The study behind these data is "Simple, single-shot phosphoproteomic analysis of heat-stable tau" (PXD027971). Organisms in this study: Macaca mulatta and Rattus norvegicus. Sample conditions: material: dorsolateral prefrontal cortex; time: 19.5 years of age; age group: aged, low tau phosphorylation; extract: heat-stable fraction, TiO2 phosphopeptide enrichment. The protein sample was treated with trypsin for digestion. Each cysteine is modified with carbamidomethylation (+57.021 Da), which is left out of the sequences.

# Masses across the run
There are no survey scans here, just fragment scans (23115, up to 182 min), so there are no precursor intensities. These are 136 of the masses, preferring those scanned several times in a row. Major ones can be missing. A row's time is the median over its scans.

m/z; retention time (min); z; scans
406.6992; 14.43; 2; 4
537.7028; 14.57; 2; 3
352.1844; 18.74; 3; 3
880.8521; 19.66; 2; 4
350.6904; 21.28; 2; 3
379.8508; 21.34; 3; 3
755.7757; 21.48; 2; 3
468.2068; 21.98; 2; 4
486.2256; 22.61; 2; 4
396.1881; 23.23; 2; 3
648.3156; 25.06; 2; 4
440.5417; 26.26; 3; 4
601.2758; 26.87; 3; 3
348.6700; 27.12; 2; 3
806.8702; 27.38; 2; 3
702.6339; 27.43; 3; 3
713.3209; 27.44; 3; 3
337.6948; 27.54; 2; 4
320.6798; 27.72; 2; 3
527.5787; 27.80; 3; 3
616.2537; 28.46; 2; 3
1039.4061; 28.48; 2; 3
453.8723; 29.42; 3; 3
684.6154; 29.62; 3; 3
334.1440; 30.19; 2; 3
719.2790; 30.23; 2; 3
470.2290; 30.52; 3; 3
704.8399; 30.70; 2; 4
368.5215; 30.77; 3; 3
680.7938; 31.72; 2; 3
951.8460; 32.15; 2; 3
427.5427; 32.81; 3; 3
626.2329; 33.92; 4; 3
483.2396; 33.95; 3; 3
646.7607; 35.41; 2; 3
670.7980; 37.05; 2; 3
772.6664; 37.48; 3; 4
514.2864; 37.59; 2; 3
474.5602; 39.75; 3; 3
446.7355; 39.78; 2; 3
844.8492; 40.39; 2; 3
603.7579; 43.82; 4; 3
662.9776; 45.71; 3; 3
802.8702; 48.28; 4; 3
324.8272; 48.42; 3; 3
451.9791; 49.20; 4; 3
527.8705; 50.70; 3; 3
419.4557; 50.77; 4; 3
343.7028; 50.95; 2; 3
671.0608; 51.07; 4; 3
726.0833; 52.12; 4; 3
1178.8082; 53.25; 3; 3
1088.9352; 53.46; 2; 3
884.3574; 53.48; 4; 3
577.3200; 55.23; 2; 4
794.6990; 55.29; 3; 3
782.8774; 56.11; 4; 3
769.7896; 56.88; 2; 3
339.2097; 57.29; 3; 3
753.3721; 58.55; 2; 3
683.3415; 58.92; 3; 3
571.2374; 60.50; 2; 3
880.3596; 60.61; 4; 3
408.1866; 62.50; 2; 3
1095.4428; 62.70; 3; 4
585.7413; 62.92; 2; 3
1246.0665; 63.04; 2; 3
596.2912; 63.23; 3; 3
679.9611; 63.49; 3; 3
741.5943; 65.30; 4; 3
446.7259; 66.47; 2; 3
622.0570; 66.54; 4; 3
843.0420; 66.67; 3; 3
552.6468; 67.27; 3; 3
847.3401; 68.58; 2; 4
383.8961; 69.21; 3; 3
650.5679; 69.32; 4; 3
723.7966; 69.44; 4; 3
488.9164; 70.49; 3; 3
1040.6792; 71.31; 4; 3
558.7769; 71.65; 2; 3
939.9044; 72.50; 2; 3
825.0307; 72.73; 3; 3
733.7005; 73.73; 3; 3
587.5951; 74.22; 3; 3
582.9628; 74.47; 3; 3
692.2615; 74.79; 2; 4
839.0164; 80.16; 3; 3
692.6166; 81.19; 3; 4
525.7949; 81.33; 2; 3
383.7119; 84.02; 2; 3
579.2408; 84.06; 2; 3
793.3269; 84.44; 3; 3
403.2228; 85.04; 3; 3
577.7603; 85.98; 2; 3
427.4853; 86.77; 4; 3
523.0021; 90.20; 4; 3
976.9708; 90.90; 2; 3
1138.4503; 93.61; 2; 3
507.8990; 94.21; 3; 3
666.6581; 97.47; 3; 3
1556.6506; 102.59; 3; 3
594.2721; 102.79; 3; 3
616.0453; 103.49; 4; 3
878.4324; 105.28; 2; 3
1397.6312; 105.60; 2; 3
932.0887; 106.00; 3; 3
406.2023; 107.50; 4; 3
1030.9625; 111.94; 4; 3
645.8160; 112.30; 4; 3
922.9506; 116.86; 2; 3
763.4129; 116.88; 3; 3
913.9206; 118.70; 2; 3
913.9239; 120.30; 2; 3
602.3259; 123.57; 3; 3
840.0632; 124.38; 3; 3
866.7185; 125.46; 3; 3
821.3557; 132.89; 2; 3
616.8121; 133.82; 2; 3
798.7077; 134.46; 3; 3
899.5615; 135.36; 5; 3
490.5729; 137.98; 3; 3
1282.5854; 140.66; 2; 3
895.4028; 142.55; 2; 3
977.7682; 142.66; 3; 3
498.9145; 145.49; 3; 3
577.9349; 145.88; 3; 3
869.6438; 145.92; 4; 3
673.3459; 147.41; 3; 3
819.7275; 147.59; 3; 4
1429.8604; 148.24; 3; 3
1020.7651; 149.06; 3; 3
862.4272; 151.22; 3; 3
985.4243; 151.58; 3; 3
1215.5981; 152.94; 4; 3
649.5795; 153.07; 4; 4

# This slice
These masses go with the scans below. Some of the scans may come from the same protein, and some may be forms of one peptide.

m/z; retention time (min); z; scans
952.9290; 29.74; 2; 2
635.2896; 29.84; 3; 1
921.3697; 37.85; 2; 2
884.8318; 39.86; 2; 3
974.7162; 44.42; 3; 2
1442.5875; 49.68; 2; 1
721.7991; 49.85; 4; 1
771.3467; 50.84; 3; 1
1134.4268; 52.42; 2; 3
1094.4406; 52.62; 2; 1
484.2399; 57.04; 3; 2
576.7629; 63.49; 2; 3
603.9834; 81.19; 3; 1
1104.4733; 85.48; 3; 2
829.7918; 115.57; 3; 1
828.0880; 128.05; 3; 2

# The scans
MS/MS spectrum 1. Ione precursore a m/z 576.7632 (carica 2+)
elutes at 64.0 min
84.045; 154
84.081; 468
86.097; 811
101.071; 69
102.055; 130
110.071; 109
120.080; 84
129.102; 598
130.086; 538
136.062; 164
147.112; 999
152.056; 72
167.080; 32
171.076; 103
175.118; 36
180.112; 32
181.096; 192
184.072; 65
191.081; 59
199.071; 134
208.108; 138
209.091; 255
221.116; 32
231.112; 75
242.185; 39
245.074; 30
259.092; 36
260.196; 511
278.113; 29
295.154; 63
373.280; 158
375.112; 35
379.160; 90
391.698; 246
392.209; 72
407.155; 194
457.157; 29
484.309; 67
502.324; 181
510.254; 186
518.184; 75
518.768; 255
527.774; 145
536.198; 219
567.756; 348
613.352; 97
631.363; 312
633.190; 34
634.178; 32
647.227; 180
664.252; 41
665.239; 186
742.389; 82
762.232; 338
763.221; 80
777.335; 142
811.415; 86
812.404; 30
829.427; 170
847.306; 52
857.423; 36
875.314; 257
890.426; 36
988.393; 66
Rank 1: QPS(ph)EEEIIK
Reliability: very high, 99%
Protein: Astrocytic phosphoprotein PEA-15 (Pea15, Q5U318, Rattus norvegicus)
Identified fragments: 147.112 -> y1, 86.097 -> imm. L/I, 129.102 -> y1-18, 130.086 -> y1-17, 260.196 -> y2, 84.081 -> imm. K-17, 567.756 -> prec-18^2+, 762.232 -> b6-18, 631.363 -> y5, 875.314 -> b7-18, 209.091 -> b2-17, 502.324 -> y4, 829.427 -> y7-98, 373.280 -> y3, 84.045 -> imm. E-18, 527.774 -> prec-98^2+, 208.108 -> b2-18, 102.055 -> imm. E, 613.352 -> y5-18, 742.389 -> y6-18, 763.221 -> b6-17, 101.071 -> a1, 484.309 -> y4-18, 988.393 -> b8-18, 242.185 -> y2-18, 259.092 -> internal-EE, 633.190 -> b5-18, 634.178 -> b5-17

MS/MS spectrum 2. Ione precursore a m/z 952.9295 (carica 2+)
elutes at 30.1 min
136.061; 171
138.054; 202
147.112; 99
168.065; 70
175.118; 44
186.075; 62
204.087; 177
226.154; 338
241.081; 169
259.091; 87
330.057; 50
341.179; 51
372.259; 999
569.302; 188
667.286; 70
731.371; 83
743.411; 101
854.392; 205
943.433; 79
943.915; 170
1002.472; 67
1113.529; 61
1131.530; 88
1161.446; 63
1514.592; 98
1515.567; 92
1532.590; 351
Rank 1: EEEEQKESGDGAAGDPKK with an M+1 precursor
Reliability: high, 90%
Protein: PDGFA associated protein 1 (PDAP1, F7BKG0)
Identified fragments: 372.259 -> y3, 1532.590 -> b15, 226.154 -> internal-PK, 943.915 -> prec-17^2+, 241.081 -> b2-18, 743.411 -> y8, 147.112 -> y1, 1514.592 -> b15-18, 1515.567 -> b15-17, 1131.530 -> y12, 259.091 -> b2, 943.433 -> prec-18^2+, 1002.472 -> y11, 1161.446 -> b10, 341.179 -> internal-DPK

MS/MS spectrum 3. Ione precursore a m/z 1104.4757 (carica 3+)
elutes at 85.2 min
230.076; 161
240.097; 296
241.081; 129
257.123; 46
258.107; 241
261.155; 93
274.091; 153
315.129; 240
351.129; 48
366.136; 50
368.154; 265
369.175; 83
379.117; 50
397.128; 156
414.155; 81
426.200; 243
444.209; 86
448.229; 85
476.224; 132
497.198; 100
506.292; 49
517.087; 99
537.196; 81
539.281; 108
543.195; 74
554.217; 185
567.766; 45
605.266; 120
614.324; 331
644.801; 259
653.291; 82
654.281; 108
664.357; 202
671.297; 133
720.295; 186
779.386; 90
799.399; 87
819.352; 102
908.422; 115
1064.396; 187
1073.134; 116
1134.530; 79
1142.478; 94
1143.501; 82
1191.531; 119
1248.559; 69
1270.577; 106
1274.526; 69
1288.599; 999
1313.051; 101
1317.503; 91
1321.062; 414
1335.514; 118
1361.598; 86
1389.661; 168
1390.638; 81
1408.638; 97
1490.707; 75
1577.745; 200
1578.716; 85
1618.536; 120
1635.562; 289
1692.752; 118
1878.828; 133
Rank 1: EQQEGVPNSDEGYWDSTTPGPEEDSASSGKK
Reliability: high, 90%
Protein: APC membrane recruitment protein 2 (AMER2, F7HQM9)
Identified fragments: 1288.599 -> y13, 1321.062 -> y25^2+, 240.097 -> b2-18, 368.154 -> b3-18, 644.801 -> y13^2+, 258.107 -> b2, 315.129 -> internal-QEG, 664.357 -> y7, 1577.745 -> y16, 554.217 -> b5-18, 1389.661 -> y14, 671.297 -> b6, 1878.828 -> y18, 241.081 -> b2-17, 1191.531 -> y12, 1692.752 -> y17, 908.422 -> y9, 654.281 -> b6-17, 1270.577 -> y13-18, 497.198 -> b4-18, 779.386 -> y8, 1361.598 -> y26-18^2+, 653.291 -> b6-18, 1134.530 -> y11, 1490.707 -> y15, 506.292 -> y5, 257.123 -> internal-QQ, 567.766 -> y11^2+

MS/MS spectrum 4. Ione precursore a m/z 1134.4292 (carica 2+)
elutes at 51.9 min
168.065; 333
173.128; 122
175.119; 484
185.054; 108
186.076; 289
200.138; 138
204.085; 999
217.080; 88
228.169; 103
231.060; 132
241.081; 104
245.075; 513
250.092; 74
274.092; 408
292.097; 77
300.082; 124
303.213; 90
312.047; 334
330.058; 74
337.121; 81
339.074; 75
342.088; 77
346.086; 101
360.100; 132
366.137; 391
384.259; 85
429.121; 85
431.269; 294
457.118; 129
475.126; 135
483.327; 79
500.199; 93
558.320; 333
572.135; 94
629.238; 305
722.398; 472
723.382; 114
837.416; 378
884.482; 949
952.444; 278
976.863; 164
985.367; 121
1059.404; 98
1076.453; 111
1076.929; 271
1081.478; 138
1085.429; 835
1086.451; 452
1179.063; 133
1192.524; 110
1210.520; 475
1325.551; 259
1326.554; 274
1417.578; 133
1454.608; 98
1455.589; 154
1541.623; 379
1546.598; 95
Rank 1: SLDS(ph)DESEDEEDDYQQKR
Reliability: high, 85%
Alternatives: S(ph)LDSDESEDEEDDYQQKR (very low, 15%)
Protein: PDGFA associated protein 1 (PDAP1, F7BKG0)
Identified fragments for the first candidate: 1085.429 -> prec-98^2+, 175.119 -> y1, 1210.520 -> y9, 722.398 -> y5, 1541.623 -> y12, 837.416 -> y6, 629.238 -> b6-98, 431.269 -> y3, 952.444 -> y7, 1326.554 -> y10 13C, 1325.551 -> y10, 976.863 -> y15^2+, 1081.478 -> y8, 360.100 -> internal-EDD, 173.128 -> a2, 985.367 -> y16-98^2+, 1192.524 -> y9-18, 1454.608 -> y11, 500.199 -> b5-98, 303.213 -> y2

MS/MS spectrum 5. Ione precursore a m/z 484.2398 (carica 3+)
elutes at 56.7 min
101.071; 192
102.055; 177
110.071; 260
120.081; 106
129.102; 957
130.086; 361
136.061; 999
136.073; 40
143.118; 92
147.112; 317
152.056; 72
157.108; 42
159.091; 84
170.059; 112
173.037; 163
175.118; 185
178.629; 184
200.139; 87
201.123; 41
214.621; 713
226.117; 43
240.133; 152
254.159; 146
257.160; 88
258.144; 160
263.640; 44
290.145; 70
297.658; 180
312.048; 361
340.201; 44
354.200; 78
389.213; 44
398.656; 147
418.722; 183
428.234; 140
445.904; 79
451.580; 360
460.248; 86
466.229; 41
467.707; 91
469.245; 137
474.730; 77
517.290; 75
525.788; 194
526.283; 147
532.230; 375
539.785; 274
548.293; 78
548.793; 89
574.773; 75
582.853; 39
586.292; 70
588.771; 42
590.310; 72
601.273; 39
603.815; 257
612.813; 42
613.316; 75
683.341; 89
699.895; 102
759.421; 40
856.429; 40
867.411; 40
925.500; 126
Rank 1: RRDPS(ph)LEEIQK
Reliability: very high, 99%
Protein: Stathmin-4 (Stmn4, P63043, Rattus norvegicus)
Identified fragments: 129.102 -> y1-18, 214.621 -> b3^2+, 532.230 -> b8^2+, 130.086 -> y1-17, 451.580 -> prec-98^3+, 147.112 -> y1, 539.785 -> b9-98^2+, 603.815 -> b10-98^2+, 101.071 -> imm. Q, 418.722 -> b7-98^2+, 297.658 -> b5-98^2+, 102.055 -> imm. E, 258.144 -> y2-17, 428.234 -> b3, 925.500 -> y8-98, 467.707 -> b7^2+, 257.160 -> y2-18, 354.200 -> b6-98^2+, 517.290 -> y4, 588.771 -> b9^2+, 157.108 -> b2^2+, 759.421 -> y6

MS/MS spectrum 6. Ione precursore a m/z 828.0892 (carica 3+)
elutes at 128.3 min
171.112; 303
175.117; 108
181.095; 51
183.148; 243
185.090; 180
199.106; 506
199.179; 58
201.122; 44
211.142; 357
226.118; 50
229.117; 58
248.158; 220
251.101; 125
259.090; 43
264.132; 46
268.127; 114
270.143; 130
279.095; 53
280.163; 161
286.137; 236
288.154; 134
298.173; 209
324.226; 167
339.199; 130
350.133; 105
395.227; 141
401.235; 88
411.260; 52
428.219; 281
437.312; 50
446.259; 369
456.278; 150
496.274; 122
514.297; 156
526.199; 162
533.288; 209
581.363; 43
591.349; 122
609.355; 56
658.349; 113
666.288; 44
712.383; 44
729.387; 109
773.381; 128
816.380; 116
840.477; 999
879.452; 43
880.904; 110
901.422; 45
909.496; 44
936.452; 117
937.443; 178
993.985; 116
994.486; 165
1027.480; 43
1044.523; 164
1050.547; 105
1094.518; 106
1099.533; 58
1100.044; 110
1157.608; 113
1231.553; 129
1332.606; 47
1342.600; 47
Rank 1: TPSPLILEGTIEHSS(ph)PPLSPTTK
Reliability: high, 95%
Alternatives: TPSPLILEGTIEHS(ph)SPPLSPTTK (very low, 5%)
Protein: Lymphocyte specific protein 1 (LSP1, F7EH63)
Identified fragments for the first candidate: 840.477 -> y8, 199.106 -> b2, 446.259 -> y4, 211.142 -> internal-PL, 171.112 -> a2, 183.148 -> internal-PL-28, 286.137 -> b3, 248.158 -> y2, 298.173 -> internal-SPL, 533.288 -> y5, 185.090 -> internal-PS, 937.443 -> y17^2+, 324.226 -> internal-PLI, 994.486 -> y18^2+ 13C, 280.163 -> internal-SPL-18, 395.227 -> internal-PSPL, 1231.553 -> y11, 496.274 -> b5, 591.349 -> b6-18, 816.380 -> y15^2+, 993.985 -> y18^2+, 268.127 -> b3-18, 880.904 -> y16^2+, 729.387 -> b14-18^2+, 1094.518 -> y10, 609.355 -> b6, 411.260 -> internal-SPLI, 181.095 -> b2-18, 437.312 -> internal-PLIL, 1342.600 -> y12-18, 201.122 -> internal-LS, 909.496 -> y9-98, 581.363 -> a6

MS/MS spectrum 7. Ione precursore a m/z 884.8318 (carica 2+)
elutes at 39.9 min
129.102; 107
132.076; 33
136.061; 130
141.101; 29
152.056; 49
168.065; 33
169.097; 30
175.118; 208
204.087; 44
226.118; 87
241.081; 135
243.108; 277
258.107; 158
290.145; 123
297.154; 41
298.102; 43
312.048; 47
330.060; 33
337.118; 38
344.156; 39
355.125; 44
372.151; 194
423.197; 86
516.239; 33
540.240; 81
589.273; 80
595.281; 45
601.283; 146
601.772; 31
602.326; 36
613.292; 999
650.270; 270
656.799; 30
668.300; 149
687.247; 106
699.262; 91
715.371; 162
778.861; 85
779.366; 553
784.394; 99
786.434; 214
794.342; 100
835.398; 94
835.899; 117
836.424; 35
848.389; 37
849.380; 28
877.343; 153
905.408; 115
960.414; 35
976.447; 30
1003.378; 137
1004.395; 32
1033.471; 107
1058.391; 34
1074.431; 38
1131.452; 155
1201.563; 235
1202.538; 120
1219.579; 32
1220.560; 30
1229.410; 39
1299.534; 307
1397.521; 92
Rank 1: GGQEPAGAGS(ph)PS(ph)PPEDR
Reliability: very high, 99%
Protein: Cadherin domain-containing protein (EGK_16962, G7MVC1)
Identified fragments: 613.292 -> y5, 779.366 -> y7-98, 1299.534 -> y13-98, 243.108 -> b3, 650.270 -> y13-98^2+, 175.118 -> y1, 372.151 -> b4, 258.107 -> internal-QE, 1131.452 -> y11-98, 877.343 -> y7, 668.300 -> b8, 1003.378 -> y9-98, 290.145 -> y2, 794.342 -> b10-98, 1397.521 -> y13, 699.262 -> y13^2+, 226.118 -> internal-PAG, 540.240 -> b6, 595.281 -> y5-18, 355.125 -> b4-17, 297.154 -> internal-PAGA, 344.156 -> a4, 1229.410 -> y11, 1074.431 -> y10-98, 1058.391 -> b12-98, 516.239 -> y4, 169.097 -> internal-PA, 141.101 -> internal-PA-28

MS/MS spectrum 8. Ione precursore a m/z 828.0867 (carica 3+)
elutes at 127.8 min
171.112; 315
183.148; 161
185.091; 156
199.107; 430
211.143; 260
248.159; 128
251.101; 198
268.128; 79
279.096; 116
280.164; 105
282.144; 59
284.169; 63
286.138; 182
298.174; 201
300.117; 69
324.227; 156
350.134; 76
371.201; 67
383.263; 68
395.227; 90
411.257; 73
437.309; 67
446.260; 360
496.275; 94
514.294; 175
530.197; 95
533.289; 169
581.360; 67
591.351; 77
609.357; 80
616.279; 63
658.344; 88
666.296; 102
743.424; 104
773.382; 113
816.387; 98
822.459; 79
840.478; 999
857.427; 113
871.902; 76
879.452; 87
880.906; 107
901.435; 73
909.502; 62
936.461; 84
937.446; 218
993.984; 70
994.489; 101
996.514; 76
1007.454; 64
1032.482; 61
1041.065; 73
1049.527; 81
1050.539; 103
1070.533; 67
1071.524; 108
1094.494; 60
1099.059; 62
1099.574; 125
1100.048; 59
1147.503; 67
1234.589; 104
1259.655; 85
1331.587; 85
The same precursor as scan 6. Shared peaks include that scan's y4, y5, y8, y10, y15^2+, y16^2+, y17^2+ and y18^2+.
Rank 1: TPSPLILEGTIEHSS(ph)PPLSPTTK
Reliability: high, 95%
Alternatives: TPSPLILEGTIEHS(ph)SPPLSPTTK (very low, 5%)
Protein: Lymphocyte specific protein 1 (LSP1, F7EH63)
Identified fragments for the first candidate: 840.478 -> y8, 199.107 -> b2, 446.260 -> y4, 171.112 -> a2, 211.143 -> internal-PL, 937.446 -> y17^2+, 298.174 -> internal-SPL, 286.138 -> b3, 533.289 -> y5, 183.148 -> internal-PL-28, 324.227 -> internal-PLI, 185.091 -> internal-PS, 248.159 -> y2, 880.906 -> y16^2+, 280.164 -> internal-SPL-18, 743.424 -> y7, 1050.539 -> y19^2+, 994.489 -> y18^2+ 13C, 816.387 -> y15^2+, 496.275 -> b5, 395.227 -> internal-PSPL, 609.357 -> b6, 822.459 -> y8-18, 268.128 -> b3-18, 591.351 -> b6-18, 871.902 -> y16-18^2+, 411.257 -> internal-SPLI, 993.984 -> y18^2+, 581.360 -> a6, 437.309 -> internal-PLIL, 616.279 -> y11^2+, 909.502 -> y9-98, 1099.059 -> y20^2+, 1094.494 -> y10, 282.144 -> internal-PSP

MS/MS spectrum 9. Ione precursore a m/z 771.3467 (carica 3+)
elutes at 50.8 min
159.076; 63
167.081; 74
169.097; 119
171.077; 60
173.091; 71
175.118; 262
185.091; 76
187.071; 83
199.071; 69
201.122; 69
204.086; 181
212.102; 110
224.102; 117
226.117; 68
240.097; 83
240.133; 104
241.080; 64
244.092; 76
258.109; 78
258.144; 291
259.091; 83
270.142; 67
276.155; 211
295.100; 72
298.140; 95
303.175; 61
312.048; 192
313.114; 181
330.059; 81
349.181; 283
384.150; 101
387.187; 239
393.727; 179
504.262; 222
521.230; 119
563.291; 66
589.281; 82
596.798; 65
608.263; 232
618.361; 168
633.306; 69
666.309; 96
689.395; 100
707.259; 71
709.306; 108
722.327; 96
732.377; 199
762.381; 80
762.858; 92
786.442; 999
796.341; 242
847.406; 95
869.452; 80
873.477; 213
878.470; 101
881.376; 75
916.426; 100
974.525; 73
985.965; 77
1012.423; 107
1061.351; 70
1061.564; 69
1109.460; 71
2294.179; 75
Rank 1: SSS(ph)PGAGGGHSTSTSTSPATTLQR
Reliability: low, 50%
Alternatives: S(ph)SSPGAGGGHSTSTSTSPATTLQR (very low, 15%); SS(ph)SPGAGGGHSTSTSTSPATTLQR (very low, 10%)
Protein: IQ motif and Sec7 domain ArfGEF 2 (IQSEC2, A0A1D5QE91), if the peptide is right
Identified fragments for the first candidate: 786.442 -> y7, 175.118 -> y1, 873.477 -> y8, 393.727 -> y7^2+, 618.361 -> y5, 689.395 -> y6, 985.965 -> y21^2+, 244.092 -> b3-98, 974.525 -> y9, 1061.564 -> y10, 226.117 -> internal-PGA, 270.142 -> internal-PAT, 303.175 -> y2

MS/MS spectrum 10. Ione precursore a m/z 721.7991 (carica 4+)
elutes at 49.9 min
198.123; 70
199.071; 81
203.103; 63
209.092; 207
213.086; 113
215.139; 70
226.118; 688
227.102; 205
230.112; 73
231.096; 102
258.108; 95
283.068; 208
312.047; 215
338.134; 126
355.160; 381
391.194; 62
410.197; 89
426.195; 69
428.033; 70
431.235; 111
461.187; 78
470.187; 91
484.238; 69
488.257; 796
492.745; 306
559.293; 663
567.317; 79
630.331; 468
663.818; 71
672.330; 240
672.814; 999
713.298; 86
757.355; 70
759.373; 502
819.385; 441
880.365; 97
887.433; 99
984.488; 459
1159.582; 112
Rank 1: (ac)-TTESGSDS(ph)ESKPDQEAEPQEAAGAQGR
Reliability: very low, 25%
Alternatives: (ac)-TTESGS(ph)DSESKPDQEAEPQEAAGAQGR (very low, 25%); (ac)-TTESGSDSES(ph)KPDQEAEPQEAAGAQGR (very low, 25%); (ac)-TTES(ph)GSDSESKPDQEAEPQEAAGAQGR (very low, 5%)
Protein: Erythrocyte membrane protein band 4.1 like 3 (EPB41L3, A0A5F7ZP96), if the peptide is right
Identified fragments for the first candidate: 488.257 -> y5, 226.118 -> internal-PQ, 559.293 -> y6, 759.373 -> y8, 630.331 -> y7, 984.488 -> y10, 355.160 -> internal-EPQ, 492.745 -> y10^2+, 227.102 -> b2-18, 213.086 -> internal-PD, 431.235 -> y4, 231.096 -> internal-TE, 887.433 -> y9, 258.108 -> internal-QE, 470.187 -> internal-PDQE, 461.187 -> b4, 230.112 -> internal-QE-28, 198.123 -> internal-PQ-28, 426.195 -> internal-AEPQ, 203.103 -> internal-TE-28

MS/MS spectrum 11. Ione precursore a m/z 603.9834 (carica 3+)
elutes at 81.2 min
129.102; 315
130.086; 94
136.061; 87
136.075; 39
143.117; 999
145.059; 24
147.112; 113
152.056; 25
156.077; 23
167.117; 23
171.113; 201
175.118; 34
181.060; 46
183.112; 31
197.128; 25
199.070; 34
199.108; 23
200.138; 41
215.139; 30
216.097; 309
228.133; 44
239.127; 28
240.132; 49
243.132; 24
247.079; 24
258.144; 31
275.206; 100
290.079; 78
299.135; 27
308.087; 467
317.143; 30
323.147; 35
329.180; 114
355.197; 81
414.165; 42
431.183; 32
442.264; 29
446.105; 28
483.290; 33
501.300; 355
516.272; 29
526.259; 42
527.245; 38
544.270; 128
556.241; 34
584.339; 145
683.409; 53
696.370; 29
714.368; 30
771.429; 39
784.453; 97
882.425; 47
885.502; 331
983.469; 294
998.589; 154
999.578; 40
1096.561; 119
Rank 1: GISQTNLITTVT(ph)PEKK
Reliability: very high, 98%
Protein: Erythrocyte membrane protein band 4.1 like 3 (EPB41L3, A0A5F7ZP96)
Identified fragments: 143.117 -> a2, 501.300 -> y4, 885.502 -> y8-98, 129.102 -> y1-18, 216.097 -> internal-SQ, 983.469 -> y8, 171.113 -> b2, 998.589 -> y9-98, 584.339 -> y5-98, 1096.561 -> y9, 329.180 -> internal-ISQ, 147.112 -> y1, 275.206 -> y2, 784.453 -> y7-98, 130.086 -> y1-17, 355.197 -> internal-PEK, 683.409 -> y6-98, 240.132 -> b3-18, 882.425 -> y7, 228.133 -> internal-NL, 200.138 -> internal-NL-28, 771.429 -> y14-98^2+, 483.290 -> y4-18, 431.183 -> internal-SQTN, 258.144 -> b3, 215.139 -> internal-IT, 317.143 -> internal-SQT, 714.368 -> b7, 696.370 -> b7-18, 442.264 -> internal-TNLI, 299.135 -> internal-SQT-18, 197.128 -> internal-IT-18

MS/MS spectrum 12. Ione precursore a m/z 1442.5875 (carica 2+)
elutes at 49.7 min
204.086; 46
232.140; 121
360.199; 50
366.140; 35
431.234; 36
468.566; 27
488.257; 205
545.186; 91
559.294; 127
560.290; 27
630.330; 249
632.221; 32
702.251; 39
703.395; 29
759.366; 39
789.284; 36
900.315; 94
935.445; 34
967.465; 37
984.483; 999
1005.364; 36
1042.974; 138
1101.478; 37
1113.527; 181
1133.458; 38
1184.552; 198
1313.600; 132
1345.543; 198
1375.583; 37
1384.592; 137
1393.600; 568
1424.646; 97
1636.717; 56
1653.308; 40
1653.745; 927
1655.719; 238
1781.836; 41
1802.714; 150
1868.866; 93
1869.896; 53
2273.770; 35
Rank 1: (ac)-TTES(ph)GSDSESKPDQEAEPQEAAGAQGR
Reliability: very low, 30%
Alternatives: (ac)-TTESGS(ph)DSESKPDQEAEPQEAAGAQGR (very low, 25%); (ac)-TT(ph)ESGSDSESKPDQEAEPQEAAGAQGR (very low, 20%); (ac)-T(ph)TESGSDSESKPDQEAEPQEAAGAQGR (very low, 20%)
Protein: Erythrocyte membrane protein band 4.1 like 3 (EPB41L3, A0A5F7ZP96)
Identified fragments for the first candidate: 984.483 -> y10, 1653.745 -> y16, 1393.600 -> prec-98^2+, 630.330 -> y7, 488.257 -> y5, 1345.543 -> b13-98, 1184.552 -> y12, 1113.527 -> y11, 1802.714 -> b17-98, 1042.974 -> y20^2+, 1313.600 -> y13, 559.294 -> y6, 232.140 -> y2, 1424.646 -> y14-17, 1868.866 -> y18, 1636.717 -> y16-17, 360.199 -> y3, 1781.836 -> y17, 702.251 -> b7-98, 759.366 -> y8, 1133.458 -> b11-98, 967.465 -> y10-17, 1005.364 -> b10-98, 789.284 -> b8-98, 431.234 -> y4

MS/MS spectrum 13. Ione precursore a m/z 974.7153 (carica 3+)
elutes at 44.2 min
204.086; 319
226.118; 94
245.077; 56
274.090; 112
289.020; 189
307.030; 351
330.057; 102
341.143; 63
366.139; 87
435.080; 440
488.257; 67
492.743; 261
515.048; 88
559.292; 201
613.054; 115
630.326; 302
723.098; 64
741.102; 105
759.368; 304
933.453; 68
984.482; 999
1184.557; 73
Rank 1: none found

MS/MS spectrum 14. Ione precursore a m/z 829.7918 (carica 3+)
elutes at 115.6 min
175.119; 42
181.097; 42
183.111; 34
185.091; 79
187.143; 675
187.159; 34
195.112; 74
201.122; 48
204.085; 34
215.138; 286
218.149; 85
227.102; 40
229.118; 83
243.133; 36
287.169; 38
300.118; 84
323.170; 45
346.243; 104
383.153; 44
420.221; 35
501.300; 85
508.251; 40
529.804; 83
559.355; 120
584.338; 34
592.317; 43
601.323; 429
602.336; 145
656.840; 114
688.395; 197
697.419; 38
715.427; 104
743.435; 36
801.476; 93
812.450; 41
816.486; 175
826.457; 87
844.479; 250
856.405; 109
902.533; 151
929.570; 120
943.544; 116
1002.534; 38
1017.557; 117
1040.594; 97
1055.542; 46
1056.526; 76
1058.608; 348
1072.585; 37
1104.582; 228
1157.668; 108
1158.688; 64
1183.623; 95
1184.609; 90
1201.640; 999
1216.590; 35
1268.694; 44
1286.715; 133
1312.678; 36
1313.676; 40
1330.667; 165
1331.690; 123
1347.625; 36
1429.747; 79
Rank 1: TLTGKTITLEVEPSDTIENVKAK
Reliability: very high, 99%
Protein: Ubiquitin-ribosomal protein eL40 fusion protein (Uba52, P62986, Rattus norvegicus) (or a close relative)
Identified fragments: 1201.640 -> y11, 187.143 -> a2, 601.323 -> y11^2+, 1058.608 -> b10, 215.138 -> b2, 1104.582 -> y10, 688.395 -> y6, 816.486 -> b8, 1330.667 -> y12, 902.533 -> y8, 1286.715 -> b12, 929.570 -> b9, 559.355 -> y5, 1017.557 -> y9, 656.840 -> y12-18^2+, 1157.668 -> b11, 346.243 -> y3, 715.427 -> b7, 1040.594 -> b10-18, 1183.623 -> y11-18, 801.476 -> y7, 1184.609 -> y11-17, 501.300 -> b5, 218.149 -> y2, 300.118 -> internal-PSD, 529.804 -> b10^2+, 229.118 -> internal-EV, 1429.747 -> y13, 185.091 -> internal-PS, 201.122 -> y2-17, 1268.694 -> b12-18, 592.317 -> y11-18^2+, 1313.676 -> y12-17, 227.102 -> internal-EP, 287.169 -> internal-TGK, 697.419 -> b7-18, 243.133 -> internal-LE, 1312.678 -> y12-18, 584.338 -> b6-18

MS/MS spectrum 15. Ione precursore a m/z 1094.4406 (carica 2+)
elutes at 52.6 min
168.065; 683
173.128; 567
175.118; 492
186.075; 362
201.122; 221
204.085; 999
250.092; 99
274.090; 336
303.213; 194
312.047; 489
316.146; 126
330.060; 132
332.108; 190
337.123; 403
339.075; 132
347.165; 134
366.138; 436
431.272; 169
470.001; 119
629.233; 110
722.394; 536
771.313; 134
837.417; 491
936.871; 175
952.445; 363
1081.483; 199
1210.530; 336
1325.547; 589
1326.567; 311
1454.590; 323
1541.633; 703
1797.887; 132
Compared with scan 4, the neutral mass is about 79.98 Da lighter. Shared peaks include scan 4's y5, y6, y7, y8, y9, y10, y11 and y12. Moved by the same mass, divided by the ion's charge: that scan's y15^2+ to 936.871.
Rank 1: SLDSDESEDEEDDYQQKR
Reliability: very high, 99%
Protein: PDGFA associated protein 1 (PDAP1, F7BKG0)
Identified fragments: 1541.633 -> y12, 1325.547 -> y10, 173.128 -> a2, 722.394 -> y5, 175.118 -> y1, 837.417 -> y6, 952.445 -> y7, 1210.530 -> y9, 1454.590 -> y11, 201.122 -> b2, 1081.483 -> y8, 303.213 -> y2, 332.108 -> internal-SDE, 936.871 -> y15^2+, 431.272 -> y3, 771.313 -> y12^2+, 316.146 -> b3, 629.233 -> b6-18

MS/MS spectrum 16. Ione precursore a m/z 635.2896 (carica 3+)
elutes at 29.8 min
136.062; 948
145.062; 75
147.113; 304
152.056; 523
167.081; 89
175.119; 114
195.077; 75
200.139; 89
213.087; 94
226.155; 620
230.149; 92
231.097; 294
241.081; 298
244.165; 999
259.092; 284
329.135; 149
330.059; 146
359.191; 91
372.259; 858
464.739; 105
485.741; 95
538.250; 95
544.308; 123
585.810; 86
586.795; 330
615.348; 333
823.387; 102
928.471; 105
Rank 1: EEEEQKESGDGAAGDPKK
Reliability: high, 90%
Protein: PDGFA associated protein 1 (PDAP1, F7BKG0)
Identified fragments: 372.259 -> y3, 615.348 -> y6, 147.113 -> y1, 241.081 -> b2-18, 231.097 -> a2, 259.092 -> b2, 544.308 -> y5, 823.387 -> y16^2+

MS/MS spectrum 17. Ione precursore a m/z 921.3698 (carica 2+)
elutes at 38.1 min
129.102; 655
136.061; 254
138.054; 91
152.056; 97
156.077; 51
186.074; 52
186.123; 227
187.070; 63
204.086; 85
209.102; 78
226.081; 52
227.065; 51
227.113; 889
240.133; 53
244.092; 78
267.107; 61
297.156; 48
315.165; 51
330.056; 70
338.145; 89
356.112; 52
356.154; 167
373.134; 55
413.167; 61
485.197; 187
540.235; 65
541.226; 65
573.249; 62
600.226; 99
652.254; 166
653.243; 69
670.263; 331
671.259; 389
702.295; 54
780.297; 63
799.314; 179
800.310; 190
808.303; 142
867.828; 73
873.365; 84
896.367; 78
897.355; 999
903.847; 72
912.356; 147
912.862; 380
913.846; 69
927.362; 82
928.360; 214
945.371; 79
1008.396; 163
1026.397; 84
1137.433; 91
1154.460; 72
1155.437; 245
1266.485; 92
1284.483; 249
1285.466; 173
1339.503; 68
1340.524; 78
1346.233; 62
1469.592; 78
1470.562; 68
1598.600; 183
Rank 1: no confident match

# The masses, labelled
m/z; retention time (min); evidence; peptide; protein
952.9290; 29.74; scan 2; EEEEQKESGDGAAGDPKK with an M+1 precursor; PDAP1
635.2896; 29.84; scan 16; EEEEQKESGDGAAGDPKK; PDAP1
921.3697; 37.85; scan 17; unassigned; -
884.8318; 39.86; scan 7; GGQEPAGAGS(ph)PS(ph)PPEDR; Cadherin domain-containing protein (G7MVC1)
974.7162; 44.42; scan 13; unassigned; -
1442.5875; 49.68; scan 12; (ac)-TTES(ph)GSDSESKPDQEAEPQEAAGAQGR (site uncertain); EPB41L3
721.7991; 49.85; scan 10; (ac)-TTESGSDS(ph)ESKPDQEAEPQEAAGAQGR (only a guess); EPB41L3, if the peptide is right
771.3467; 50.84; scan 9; SSS(ph)PGAGGGHSTSTSTSPATTLQR (uncertain); IQSEC2, if the peptide is right
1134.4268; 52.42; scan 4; SLDS(ph)DESEDEEDDYQQKR (site uncertain); PDAP1
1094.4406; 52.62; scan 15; SLDSDESEDEEDDYQQKR; PDAP1
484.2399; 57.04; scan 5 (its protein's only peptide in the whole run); RRDPS(ph)LEEIQK; Stmn4 (rests on one peptide)
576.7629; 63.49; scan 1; QPS(ph)EEEIIK; Pea15
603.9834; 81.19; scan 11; GISQTNLITTVT(ph)PEKK; EPB41L3
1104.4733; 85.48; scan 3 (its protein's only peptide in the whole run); EQQEGVPNSDEGYWDSTTPGPEEDSASSGKK; AMER2 (rests on one peptide)
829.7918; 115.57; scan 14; TLTGKTITLEVEPSDTIENVKAK; Uba52 (or a close relative)
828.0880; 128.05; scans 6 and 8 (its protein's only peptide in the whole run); TPSPLILEGTIEHSS(ph)PPLSPTTK (site uncertain); LSP1 (rests on one peptide)

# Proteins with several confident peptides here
- Scans 2, 4, 15 and 16: 2 peptides of PDGFA associated protein 1 (PDAP1, F7BKG0). These scans cover residues 46-63 and 67-84 of its 191 residues.
- Scans 11 and 12: 2 peptides of Erythrocyte membrane protein band 4.1 like 3 (EPB41L3, A0A5F7ZP96). These scans cover residues 147-173 and 621-636 of its 1552 residues. Scan 10 may belong here too.